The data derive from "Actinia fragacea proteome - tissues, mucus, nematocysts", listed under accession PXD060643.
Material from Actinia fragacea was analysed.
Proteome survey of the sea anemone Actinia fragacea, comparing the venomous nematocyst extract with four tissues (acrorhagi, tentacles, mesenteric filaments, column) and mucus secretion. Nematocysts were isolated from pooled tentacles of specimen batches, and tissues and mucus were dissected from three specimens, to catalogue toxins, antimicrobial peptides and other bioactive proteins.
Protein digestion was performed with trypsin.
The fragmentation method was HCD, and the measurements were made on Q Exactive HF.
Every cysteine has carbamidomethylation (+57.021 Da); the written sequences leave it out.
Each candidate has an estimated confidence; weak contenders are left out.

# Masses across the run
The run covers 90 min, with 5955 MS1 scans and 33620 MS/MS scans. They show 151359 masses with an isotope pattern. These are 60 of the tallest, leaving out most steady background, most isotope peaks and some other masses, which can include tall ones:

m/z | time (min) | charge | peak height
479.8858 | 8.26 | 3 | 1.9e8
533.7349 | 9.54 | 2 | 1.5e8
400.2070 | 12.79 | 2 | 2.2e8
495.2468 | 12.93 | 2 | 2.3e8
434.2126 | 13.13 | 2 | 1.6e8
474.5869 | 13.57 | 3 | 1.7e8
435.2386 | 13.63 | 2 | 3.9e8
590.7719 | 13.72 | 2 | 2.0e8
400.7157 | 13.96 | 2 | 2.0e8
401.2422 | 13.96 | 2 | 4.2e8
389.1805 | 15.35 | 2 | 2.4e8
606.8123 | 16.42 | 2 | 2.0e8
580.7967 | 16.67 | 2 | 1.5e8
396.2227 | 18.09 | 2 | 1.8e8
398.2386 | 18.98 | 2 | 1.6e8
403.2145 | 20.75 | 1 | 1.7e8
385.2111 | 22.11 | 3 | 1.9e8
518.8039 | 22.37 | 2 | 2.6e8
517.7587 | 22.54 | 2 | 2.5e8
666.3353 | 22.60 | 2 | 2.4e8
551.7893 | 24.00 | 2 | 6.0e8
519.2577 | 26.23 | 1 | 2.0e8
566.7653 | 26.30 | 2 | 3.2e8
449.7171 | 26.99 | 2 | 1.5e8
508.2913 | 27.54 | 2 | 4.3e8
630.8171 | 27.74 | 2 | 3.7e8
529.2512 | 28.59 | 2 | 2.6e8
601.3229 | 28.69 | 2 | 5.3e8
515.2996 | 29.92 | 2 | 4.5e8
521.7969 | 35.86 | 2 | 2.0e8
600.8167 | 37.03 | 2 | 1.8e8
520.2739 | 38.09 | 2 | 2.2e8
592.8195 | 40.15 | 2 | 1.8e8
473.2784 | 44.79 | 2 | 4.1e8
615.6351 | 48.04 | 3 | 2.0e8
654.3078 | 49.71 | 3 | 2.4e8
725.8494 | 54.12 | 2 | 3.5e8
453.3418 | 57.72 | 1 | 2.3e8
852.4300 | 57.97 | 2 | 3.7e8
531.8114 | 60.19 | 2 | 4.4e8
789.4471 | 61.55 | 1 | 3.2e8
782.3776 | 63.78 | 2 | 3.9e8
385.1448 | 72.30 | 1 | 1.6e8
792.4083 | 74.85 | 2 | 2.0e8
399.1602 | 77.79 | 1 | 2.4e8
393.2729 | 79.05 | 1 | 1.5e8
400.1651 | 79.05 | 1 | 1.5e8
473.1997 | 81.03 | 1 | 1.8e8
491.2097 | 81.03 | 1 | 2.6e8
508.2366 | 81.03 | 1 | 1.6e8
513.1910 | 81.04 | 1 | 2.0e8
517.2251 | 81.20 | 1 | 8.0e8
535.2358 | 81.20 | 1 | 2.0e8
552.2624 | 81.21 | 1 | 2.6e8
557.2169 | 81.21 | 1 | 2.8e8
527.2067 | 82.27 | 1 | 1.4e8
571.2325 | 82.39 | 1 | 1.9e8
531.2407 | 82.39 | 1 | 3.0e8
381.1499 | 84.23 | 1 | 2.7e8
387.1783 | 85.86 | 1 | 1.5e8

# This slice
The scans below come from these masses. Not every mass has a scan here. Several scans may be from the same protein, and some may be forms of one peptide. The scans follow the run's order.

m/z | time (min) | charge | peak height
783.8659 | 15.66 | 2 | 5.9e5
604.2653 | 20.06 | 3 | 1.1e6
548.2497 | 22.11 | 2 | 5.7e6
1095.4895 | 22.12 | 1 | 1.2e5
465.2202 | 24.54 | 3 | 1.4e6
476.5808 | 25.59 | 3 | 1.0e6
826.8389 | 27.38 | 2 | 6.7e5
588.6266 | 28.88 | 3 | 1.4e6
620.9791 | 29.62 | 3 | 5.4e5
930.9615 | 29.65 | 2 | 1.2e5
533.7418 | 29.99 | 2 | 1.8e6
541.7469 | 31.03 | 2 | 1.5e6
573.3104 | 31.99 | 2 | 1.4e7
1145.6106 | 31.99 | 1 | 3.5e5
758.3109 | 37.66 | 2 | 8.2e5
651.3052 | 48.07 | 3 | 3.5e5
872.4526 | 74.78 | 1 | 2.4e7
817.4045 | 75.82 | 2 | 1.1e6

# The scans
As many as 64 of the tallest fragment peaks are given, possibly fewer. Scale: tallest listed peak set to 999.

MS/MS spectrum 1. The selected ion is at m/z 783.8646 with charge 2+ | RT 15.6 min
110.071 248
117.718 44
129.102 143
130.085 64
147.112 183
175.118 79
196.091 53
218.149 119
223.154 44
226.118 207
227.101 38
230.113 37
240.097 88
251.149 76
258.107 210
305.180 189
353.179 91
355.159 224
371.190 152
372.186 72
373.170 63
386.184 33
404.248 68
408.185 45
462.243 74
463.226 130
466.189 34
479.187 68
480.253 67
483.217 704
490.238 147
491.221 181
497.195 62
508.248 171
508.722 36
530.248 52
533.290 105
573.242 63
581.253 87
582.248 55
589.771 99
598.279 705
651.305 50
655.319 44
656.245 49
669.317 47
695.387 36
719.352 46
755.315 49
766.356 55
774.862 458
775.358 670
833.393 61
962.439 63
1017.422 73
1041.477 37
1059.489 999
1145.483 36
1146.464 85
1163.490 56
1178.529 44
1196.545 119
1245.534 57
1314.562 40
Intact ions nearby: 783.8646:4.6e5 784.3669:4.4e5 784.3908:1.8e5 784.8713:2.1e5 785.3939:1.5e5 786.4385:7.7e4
Sequence: QEIHPENADEVSAK
Probability correct: 0.90
Interpreted peaks:
110.07 Imm-H
129.10 y1-18
130.09 y1-17
147.11 y1
218.15 y2
223.15 int(IH-28)
227.10 int(PE)
230.11 a2
240.10 b2-18
251.15 int(IH)
258.11 b2
305.18 y3
353.18 b3-18
371.19 b3
404.25 y4
480.25 a4
490.24 b4-18
491.22 b4-17
508.25 b4
508.72 b9-18^2
530.25 y10^2
533.29 y5
573.24 b10-18^2
582.25 b10^2
589.77 y11-18^2
655.32 y12^2
656.25 int(PENADE)
719.35 y7
774.86 p-18^2
775.36 p-17^2
833.39 y8
962.44 y9
1017.42 b9-17
1041.48 y10-18
1059.49 y10
1145.48 b10-18
1146.46 b10-17
1163.49 b10
1178.53 y11-18
1196.55 y11
1245.53 b11-17

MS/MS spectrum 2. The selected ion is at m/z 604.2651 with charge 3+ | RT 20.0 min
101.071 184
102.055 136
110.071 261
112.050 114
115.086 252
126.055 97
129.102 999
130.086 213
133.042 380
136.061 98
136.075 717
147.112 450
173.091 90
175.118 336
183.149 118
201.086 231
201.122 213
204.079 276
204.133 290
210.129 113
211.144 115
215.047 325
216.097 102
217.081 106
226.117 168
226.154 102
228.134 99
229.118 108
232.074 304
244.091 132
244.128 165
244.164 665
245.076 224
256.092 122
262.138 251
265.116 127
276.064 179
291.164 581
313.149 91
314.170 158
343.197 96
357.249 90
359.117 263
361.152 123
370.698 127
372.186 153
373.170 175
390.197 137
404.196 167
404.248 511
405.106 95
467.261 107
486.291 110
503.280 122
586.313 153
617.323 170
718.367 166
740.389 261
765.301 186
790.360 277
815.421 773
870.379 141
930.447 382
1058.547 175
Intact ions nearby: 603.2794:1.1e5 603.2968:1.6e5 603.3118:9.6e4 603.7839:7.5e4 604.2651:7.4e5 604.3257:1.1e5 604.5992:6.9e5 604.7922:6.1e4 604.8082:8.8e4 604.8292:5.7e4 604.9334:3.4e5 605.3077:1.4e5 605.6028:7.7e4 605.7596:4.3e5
Sequence: ACDENYKDPTNLQDK
Probability correct: 0.99
Interpreted peaks:
101.07 Imm-Q
102.06 Imm-E
129.10 y1-18
130.09 y1-17
133.04 Imm-C(cam)
136.08 Imm-Y
147.11 y1
204.08 a2
232.07 b2
244.13 y2-18
262.14 y2
313.15 int(PTN)
359.12 int(DEN)
372.19 y3-18
373.17 y3-17
390.20 y3
405.11 int(CDE)
503.28 y4
617.32 y5
718.37 y6
790.36 y13^2
815.42 y7
870.38 y14^2
930.45 y8
1058.55 y9

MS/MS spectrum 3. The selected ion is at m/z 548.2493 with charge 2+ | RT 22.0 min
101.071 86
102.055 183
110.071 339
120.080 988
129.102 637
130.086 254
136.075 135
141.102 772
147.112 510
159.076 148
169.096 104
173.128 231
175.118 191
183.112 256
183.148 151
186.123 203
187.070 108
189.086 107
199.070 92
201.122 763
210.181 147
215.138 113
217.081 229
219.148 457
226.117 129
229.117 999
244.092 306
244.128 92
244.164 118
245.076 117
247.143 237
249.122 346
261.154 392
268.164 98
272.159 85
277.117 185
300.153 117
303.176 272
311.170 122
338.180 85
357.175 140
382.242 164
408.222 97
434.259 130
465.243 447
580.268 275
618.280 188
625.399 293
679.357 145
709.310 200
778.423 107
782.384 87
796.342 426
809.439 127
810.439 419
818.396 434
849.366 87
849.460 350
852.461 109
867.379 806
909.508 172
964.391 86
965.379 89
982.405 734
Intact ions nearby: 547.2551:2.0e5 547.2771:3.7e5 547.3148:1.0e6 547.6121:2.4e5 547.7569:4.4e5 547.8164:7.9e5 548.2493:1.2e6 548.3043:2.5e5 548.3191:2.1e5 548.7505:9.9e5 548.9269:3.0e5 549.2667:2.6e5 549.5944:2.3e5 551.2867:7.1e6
Sequence: IDASEDGFNK
Probability correct: 0.99
Interpreted peaks:
102.06 Imm-E
120.08 Imm-F
129.10 y1-18
130.09 y1-17
147.11 y1
159.08 int(AS)
187.07 int(DA)
189.09 int(SE-28)
199.07 int(SE-18)
201.12 a2
217.08 int(SE)
229.12 b2
244.13 y2-17
245.08 int(ED)
261.15 y2
272.16 a3
300.15 b3
408.22 y3
465.24 y4
580.27 y5
709.31 y6
796.34 y7
849.37 y8-18
867.38 y8
964.39 y9-18
965.38 y9-17
982.41 y9

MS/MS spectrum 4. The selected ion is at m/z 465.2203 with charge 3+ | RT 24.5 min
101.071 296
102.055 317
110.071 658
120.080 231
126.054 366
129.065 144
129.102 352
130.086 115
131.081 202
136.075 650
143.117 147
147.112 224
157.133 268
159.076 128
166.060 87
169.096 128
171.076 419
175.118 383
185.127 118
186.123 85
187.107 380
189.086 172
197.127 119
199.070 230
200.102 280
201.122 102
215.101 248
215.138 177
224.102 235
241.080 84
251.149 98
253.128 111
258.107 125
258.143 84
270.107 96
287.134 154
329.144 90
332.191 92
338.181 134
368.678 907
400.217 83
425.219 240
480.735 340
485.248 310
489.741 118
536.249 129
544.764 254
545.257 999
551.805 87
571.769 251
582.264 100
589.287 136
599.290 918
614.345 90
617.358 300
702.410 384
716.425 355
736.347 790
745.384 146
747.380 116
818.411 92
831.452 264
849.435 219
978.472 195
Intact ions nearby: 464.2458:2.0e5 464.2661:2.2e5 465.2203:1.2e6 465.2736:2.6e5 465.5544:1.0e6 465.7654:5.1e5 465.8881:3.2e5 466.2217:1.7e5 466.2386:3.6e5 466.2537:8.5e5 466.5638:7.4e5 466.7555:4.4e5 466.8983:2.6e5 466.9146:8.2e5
Sequence: ESAQEIHNFYR
Probability correct: 0.99
Interpreted peaks:
101.07 Imm-Q
102.06 a1
110.07 Imm-H
120.08 Imm-F
131.08 int(SA-28)
136.08 Imm-Y
159.08 int(SA)
175.12 y1
189.09 a2
199.07 b2-18
200.10 int(AQ)
251.15 int(IH)
258.11 int(QE)
270.11 b3-18
287.13 int(SAQ)
329.14 int(AQE)
338.18 y2
368.68 y5^2
425.22 y6^2
480.74 y7-18^2
485.25 y3
489.74 y7^2
544.76 y8-18^2
545.26 y8-17^2
582.26 y4-17
589.29 y9^2
599.29 y4
736.35 y5
849.44 y6
978.47 y7

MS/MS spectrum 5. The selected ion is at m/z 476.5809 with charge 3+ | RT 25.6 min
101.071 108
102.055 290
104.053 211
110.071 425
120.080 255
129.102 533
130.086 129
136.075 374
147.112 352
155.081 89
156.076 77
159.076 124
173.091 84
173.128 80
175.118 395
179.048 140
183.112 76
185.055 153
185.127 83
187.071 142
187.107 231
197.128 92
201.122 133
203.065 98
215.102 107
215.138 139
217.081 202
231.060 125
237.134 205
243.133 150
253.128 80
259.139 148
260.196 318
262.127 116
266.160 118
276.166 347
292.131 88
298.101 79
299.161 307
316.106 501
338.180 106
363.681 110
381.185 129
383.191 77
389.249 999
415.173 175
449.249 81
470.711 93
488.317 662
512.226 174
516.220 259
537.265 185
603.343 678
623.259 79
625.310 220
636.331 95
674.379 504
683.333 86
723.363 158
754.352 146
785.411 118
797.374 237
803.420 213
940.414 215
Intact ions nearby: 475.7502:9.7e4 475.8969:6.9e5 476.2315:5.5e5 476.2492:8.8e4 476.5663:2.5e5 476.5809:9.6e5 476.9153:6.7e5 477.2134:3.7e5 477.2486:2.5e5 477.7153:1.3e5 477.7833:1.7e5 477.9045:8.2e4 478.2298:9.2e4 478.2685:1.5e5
Sequence: KHDMLEADVITR
Probability correct: 0.99
Interpreted peaks:
102.06 Imm-E
104.05 Imm-M
110.07 Imm-H
159.08 int(AD-28)
175.12 y1
187.07 int(AD)
187.11 int(DV-28)
197.13 int(IT-18)
215.10 int(DV)
215.14 int(IT)
243.13 int(LE)
259.14 y2-17
266.16 b2
276.17 y2
381.19 b3
389.25 y3
470.71 b8^2
488.32 y4
512.23 b4
603.34 y5
625.31 b5
674.38 y6
754.35 b6
785.41 y7-18
803.42 y7
940.41 b8

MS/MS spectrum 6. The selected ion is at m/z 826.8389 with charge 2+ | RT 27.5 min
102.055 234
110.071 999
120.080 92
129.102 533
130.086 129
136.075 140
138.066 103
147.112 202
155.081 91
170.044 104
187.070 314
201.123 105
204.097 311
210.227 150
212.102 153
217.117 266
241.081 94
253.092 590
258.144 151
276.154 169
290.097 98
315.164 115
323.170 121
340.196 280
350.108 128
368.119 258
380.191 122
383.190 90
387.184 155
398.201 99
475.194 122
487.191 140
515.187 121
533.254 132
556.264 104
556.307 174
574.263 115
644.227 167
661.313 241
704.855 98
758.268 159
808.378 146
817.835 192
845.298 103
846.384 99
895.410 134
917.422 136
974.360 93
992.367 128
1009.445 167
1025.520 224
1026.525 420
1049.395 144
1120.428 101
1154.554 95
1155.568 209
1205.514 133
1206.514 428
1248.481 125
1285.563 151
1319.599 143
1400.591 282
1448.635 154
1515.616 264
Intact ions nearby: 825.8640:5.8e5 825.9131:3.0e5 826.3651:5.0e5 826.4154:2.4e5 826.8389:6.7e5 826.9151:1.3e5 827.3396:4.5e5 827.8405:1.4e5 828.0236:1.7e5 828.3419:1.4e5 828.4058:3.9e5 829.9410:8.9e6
Sequence: HDDFENSFGAQEEK
Probability correct: 0.99
Interpreted peaks:
102.06 Imm-E
110.07 Imm-H
120.08 Imm-F
129.10 y1-18
130.09 y1-17
147.11 y1
253.09 b2
258.14 y2-18
276.15 y2
350.11 b3-18
368.12 b3
387.18 y3-18
487.19 a4
515.19 b4
533.25 y4
644.23 b5
661.31 y6
758.27 b6
808.38 y7
817.84 p-18^2
845.30 b7
895.41 y8
974.36 b8-18
992.37 b8
1009.45 y9
1049.40 b9
1120.43 b10
1248.48 b11
1285.56 y11
1400.59 y12
1515.62 y13

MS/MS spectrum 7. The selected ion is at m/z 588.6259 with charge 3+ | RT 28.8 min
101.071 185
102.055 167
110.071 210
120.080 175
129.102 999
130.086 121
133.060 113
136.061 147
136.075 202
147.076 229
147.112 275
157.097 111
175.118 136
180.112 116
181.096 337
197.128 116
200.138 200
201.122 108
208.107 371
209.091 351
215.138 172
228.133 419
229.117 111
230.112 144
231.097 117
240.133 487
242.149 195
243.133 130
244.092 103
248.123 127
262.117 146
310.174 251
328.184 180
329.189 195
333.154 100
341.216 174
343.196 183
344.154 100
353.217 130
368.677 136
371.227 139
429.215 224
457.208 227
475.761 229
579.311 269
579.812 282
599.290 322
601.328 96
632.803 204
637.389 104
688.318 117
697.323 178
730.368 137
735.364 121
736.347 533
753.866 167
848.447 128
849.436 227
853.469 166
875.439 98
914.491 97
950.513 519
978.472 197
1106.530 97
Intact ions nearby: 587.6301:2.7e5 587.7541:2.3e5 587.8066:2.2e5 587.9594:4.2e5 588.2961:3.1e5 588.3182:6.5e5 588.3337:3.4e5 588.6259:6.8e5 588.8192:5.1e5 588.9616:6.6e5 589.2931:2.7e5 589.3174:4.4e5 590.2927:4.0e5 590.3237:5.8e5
Compared with scan 4, this peptide measures about 370.22 Da heavier. Recurring here: scan 4's y1, y4, y5, y5^2, y6 and y7.
Sequence: EKLESAQEIHNFYR
Probability correct: 0.99
Interpreted peaks:
101.07 Imm-Q
102.06 a1
110.07 Imm-H
120.08 Imm-F
136.08 Imm-Y
175.12 y1
240.13 b2-18
353.22 b3-18
368.68 y5^2
371.23 b3
599.29 y4
632.80 y10^2
688.32 y11-18^2
697.32 y11^2
736.35 y5
753.87 y12^2
849.44 y6
978.47 y7
1106.53 y8

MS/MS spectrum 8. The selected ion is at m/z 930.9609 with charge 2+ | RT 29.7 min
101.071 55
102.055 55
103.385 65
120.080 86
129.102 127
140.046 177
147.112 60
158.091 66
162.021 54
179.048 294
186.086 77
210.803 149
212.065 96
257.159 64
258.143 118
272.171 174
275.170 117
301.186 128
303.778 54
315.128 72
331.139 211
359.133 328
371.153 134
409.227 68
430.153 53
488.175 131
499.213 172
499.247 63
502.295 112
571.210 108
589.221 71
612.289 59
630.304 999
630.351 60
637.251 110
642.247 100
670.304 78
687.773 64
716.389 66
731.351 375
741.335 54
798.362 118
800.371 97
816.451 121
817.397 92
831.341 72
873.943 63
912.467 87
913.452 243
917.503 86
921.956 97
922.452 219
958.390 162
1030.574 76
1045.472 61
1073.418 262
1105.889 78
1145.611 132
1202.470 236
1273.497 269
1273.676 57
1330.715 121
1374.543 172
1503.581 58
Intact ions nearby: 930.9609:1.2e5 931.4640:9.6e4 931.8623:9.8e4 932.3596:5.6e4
Sequence: NAEDTGKDLTSVQNLQK
Probability correct: 0.99
Interpreted peaks:
101.07 Imm-Q
102.06 Imm-E
129.10 y1-18
147.11 y1
158.09 a2
186.09 b2
257.16 y2-18
258.14 y2-17
275.17 y2
315.13 b3
430.15 b4
502.30 y4
630.35 y5
716.39 y13^2
816.45 y7
831.34 b8
873.94 y16^2
917.50 y8
921.96 p-18^2
922.45 p-17^2
1030.57 y9
1045.47 b10
1145.61 y10
1330.72 y12

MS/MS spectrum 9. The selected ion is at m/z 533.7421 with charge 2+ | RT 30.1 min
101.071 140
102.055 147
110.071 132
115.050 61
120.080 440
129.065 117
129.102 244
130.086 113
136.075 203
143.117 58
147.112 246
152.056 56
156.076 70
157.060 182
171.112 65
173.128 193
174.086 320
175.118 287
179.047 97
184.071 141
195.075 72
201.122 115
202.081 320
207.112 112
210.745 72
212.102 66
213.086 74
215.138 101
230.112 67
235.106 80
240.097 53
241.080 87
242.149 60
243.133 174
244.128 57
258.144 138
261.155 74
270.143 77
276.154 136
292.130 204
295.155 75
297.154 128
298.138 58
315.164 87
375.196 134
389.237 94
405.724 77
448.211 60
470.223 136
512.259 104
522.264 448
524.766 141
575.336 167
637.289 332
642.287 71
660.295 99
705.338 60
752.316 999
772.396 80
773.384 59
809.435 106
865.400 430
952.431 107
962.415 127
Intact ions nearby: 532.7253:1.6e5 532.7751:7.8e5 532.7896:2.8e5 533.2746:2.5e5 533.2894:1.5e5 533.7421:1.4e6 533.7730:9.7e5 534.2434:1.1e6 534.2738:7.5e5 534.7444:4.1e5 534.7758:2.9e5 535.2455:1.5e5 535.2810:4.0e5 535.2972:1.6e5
Sequence: NSIDDFAER
Probability correct: 0.99
Interpreted peaks:
102.06 Imm-E
120.08 Imm-F
173.13 int(SI-28)
174.09 a2
175.12 y1
184.07 b2-18
201.12 int(SI)
202.08 b2
297.15 b3-18
298.14 b3-17
315.16 b3
375.20 y3
522.26 y4
637.29 y5
752.32 y6
865.40 y7
952.43 y8

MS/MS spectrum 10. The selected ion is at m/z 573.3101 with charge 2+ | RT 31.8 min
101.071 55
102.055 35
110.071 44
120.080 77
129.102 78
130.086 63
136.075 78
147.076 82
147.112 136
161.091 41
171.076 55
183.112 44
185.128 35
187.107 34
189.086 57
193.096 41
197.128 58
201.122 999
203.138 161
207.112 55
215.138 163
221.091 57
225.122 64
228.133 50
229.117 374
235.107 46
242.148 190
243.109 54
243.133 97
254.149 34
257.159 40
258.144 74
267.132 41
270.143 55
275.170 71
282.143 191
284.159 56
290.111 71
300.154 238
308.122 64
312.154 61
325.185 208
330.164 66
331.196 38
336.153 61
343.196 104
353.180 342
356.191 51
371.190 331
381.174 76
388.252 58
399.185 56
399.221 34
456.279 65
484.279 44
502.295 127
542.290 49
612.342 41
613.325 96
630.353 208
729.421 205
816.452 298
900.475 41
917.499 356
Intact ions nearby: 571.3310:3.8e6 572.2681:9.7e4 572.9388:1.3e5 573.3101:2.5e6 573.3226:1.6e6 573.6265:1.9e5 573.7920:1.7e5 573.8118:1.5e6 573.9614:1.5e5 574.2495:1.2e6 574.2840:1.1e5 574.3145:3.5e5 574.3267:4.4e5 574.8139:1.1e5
Against scan 8, this peptide measures about 715.30 Da lighter. The peaks in common include that scan's y1, y2, y4, y5, y7 and y8. Moved by the same mass: scan 8's b10 to 330.16 (b3 here).
Sequence: DLTSVQNLQK
Probability correct: 0.99
Interpreted peaks:
101.07 Imm-Q
129.10 y1-18
130.09 y1-17
147.11 y1
161.09 int(TS-28)
171.08 int(TS-18)
187.11 int(SV)
189.09 int(TS)
197.13 int(LT-18)
201.12 a2
215.14 int(LT)
228.13 int(VQ)
229.12 b2
242.15 int(LQ)
243.11 int(QN)
257.16 y2-18
258.14 y2-17
275.17 y2
312.15 b3-18
330.16 b3
356.19 int(QNL)
388.25 y3
399.19 b4-18
502.30 y4
613.33 y5-17
630.35 y5
729.42 y6
816.45 y7
900.48 y8-17
917.50 y8

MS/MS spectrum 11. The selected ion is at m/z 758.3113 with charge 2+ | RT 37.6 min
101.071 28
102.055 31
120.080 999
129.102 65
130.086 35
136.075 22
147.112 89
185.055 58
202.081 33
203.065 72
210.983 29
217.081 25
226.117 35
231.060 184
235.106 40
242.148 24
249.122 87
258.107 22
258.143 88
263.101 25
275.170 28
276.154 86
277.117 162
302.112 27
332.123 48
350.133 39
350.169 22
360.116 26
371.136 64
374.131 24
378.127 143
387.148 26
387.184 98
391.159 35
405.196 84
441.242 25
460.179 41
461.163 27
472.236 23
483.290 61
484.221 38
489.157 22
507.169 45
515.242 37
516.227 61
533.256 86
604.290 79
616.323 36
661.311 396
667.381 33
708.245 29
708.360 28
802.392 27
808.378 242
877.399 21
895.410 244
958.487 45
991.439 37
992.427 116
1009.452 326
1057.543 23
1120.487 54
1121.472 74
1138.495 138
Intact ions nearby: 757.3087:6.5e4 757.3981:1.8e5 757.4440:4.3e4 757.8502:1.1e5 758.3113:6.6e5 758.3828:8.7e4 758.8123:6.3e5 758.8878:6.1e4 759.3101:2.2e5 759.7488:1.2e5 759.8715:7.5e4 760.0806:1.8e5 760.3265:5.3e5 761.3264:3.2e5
Relative to scan 6, the neutral mass is about 137.06 Da lighter. Shared peaks include that scan's y1, y2, y4, y6, y7, y8 and y9. Moved by the same mass: scan 6's b3 to 231.06 (b2 here), b4 to 378.13 (b3 here), b5 to 507.17 (b4 here), b7 to 708.25 (b6 here).
Sequence: DDFENSFGAQEEK
Probability correct: 0.99
Interpreted peaks:
101.07 Imm-Q
102.06 Imm-E
120.08 Imm-F
129.10 y1-18
130.09 y1-17
147.11 y1
202.08 int(NS)
203.07 a2
231.06 b2
235.11 int(SF)
249.12 int(FE-28)
258.11 int(QE)
258.14 y2-18
263.10 int(DF)
276.15 y2
277.12 int(FE)
350.13 a3
360.12 b3-18
378.13 b3
387.15 int(QEE)
387.18 y3-18
391.16 int(FEN)
405.20 y3
489.16 b4-18
507.17 b4
515.24 y4-18
516.23 y4-17
533.26 y4
604.29 y5
661.31 y6
708.25 b6
808.38 y7
877.40 y8-18
895.41 y8
991.44 y9-18
992.43 y9-17
1009.45 y9
1120.49 y10-18
1121.47 y10-17
1138.50 y10

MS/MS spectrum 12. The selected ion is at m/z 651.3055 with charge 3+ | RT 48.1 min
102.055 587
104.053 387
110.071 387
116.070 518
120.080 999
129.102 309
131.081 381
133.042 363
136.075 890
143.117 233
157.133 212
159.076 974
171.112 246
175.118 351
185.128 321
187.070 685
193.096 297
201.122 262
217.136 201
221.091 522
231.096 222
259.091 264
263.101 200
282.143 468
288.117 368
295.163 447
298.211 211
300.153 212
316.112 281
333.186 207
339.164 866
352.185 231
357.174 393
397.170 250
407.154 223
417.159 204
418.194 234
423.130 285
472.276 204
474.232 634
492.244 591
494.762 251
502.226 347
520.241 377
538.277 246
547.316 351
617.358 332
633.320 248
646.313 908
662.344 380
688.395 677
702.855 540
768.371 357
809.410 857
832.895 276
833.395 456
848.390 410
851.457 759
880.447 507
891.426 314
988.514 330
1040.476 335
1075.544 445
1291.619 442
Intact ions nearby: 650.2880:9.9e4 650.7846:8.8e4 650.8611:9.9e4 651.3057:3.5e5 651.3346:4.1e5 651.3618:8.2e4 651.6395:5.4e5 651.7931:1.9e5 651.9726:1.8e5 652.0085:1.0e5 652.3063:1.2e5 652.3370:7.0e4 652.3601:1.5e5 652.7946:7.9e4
Sequence: TGEEMISESHYASELIR
Probability correct: 0.99
Interpreted peaks:
102.06 Imm-E
104.05 Imm-M
110.07 Imm-H
131.08 a2
136.08 Imm-Y
159.08 b2
175.12 y1
288.12 b3
316.11 int(GEE)
417.16 b4
494.76 y8^2
538.28 y9^2
617.36 y5
646.31 y11^2
688.40 y6
702.86 y12^2
768.37 y13^2
832.90 y14^2
833.40 y14^2 isotope
851.46 y7
988.51 y8
1075.54 y9
1291.62 y11

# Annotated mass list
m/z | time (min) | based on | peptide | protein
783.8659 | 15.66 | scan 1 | QEIHPENADEVSAK | Spectrin alpha chain, non-erythrocytic 1-like (A0A6P8J9G7)
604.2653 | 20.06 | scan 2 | ACDENYKDPTNLQDK | Spectrin alpha chain, non-erythrocytic 1-like (A0A6P8J9G7)
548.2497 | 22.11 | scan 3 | IDASEDGFNK | Spectrin alpha chain, non-erythrocytic 1-like (A0A6P8J9G7)
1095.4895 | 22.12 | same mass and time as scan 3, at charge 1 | IDASEDGFNK | Spectrin alpha chain, non-erythrocytic 1-like (A0A6P8J9G7)
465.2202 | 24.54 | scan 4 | ESAQEIHNFYR | Spectrin alpha chain, non-erythrocytic 1-like (A0A6P8J9G7)
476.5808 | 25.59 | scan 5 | KHDMLEADVITR | Spectrin alpha chain, non-erythrocytic 1-like (A0A6P8J9G7)
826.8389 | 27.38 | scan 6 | HDDFENSFGAQEEK | Spectrin alpha chain, non-erythrocytic 1-like (A0A6P8J9G7)
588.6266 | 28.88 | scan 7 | EKLESAQEIHNFYR | Spectrin alpha chain, non-erythrocytic 1-like (A0A6P8J9G7)
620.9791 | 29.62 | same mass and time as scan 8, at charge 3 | NAEDTGKDLTSVQNLQK | Spectrin alpha chain, non-erythrocytic 1-like (A0A6P8J9G7)
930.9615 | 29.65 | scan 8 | NAEDTGKDLTSVQNLQK | Spectrin alpha chain, non-erythrocytic 1-like (A0A6P8J9G7)
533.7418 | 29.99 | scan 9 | NSIDDFAER | Spectrin alpha chain, non-erythrocytic 1-like (A0A6P8J9G7)
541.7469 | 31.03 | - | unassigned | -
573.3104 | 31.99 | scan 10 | DLTSVQNLQK | Spectrin alpha chain, non-erythrocytic 1-like (A0A6P8J9G7)
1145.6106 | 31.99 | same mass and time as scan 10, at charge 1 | DLTSVQNLQK | Spectrin alpha chain, non-erythrocytic 1-like (A0A6P8J9G7)
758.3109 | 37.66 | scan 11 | DDFENSFGAQEEK | Spectrin alpha chain, non-erythrocytic 1-like (A0A6P8J9G7)
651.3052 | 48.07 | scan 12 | TGEEMISESHYASELIR | Spectrin alpha chain, non-erythrocytic 1-like (A0A6P8J9G7)
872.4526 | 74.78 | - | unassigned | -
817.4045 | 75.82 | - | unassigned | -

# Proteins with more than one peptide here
- Scans 1, 2, 3, 4, 5, 6, 7, 8, 9, 10, 11 and 12: 12 peptides of Spectrin alpha chain, non-erythrocytic 1-like (LOC116308157, A0A6P8J9G7, Actinia tenebrosa). These scans cover residues 70-84, 108-124, 252-265, 325-338, 413-422, 512-525, 527-535 and 705-733 of its 2414 residues.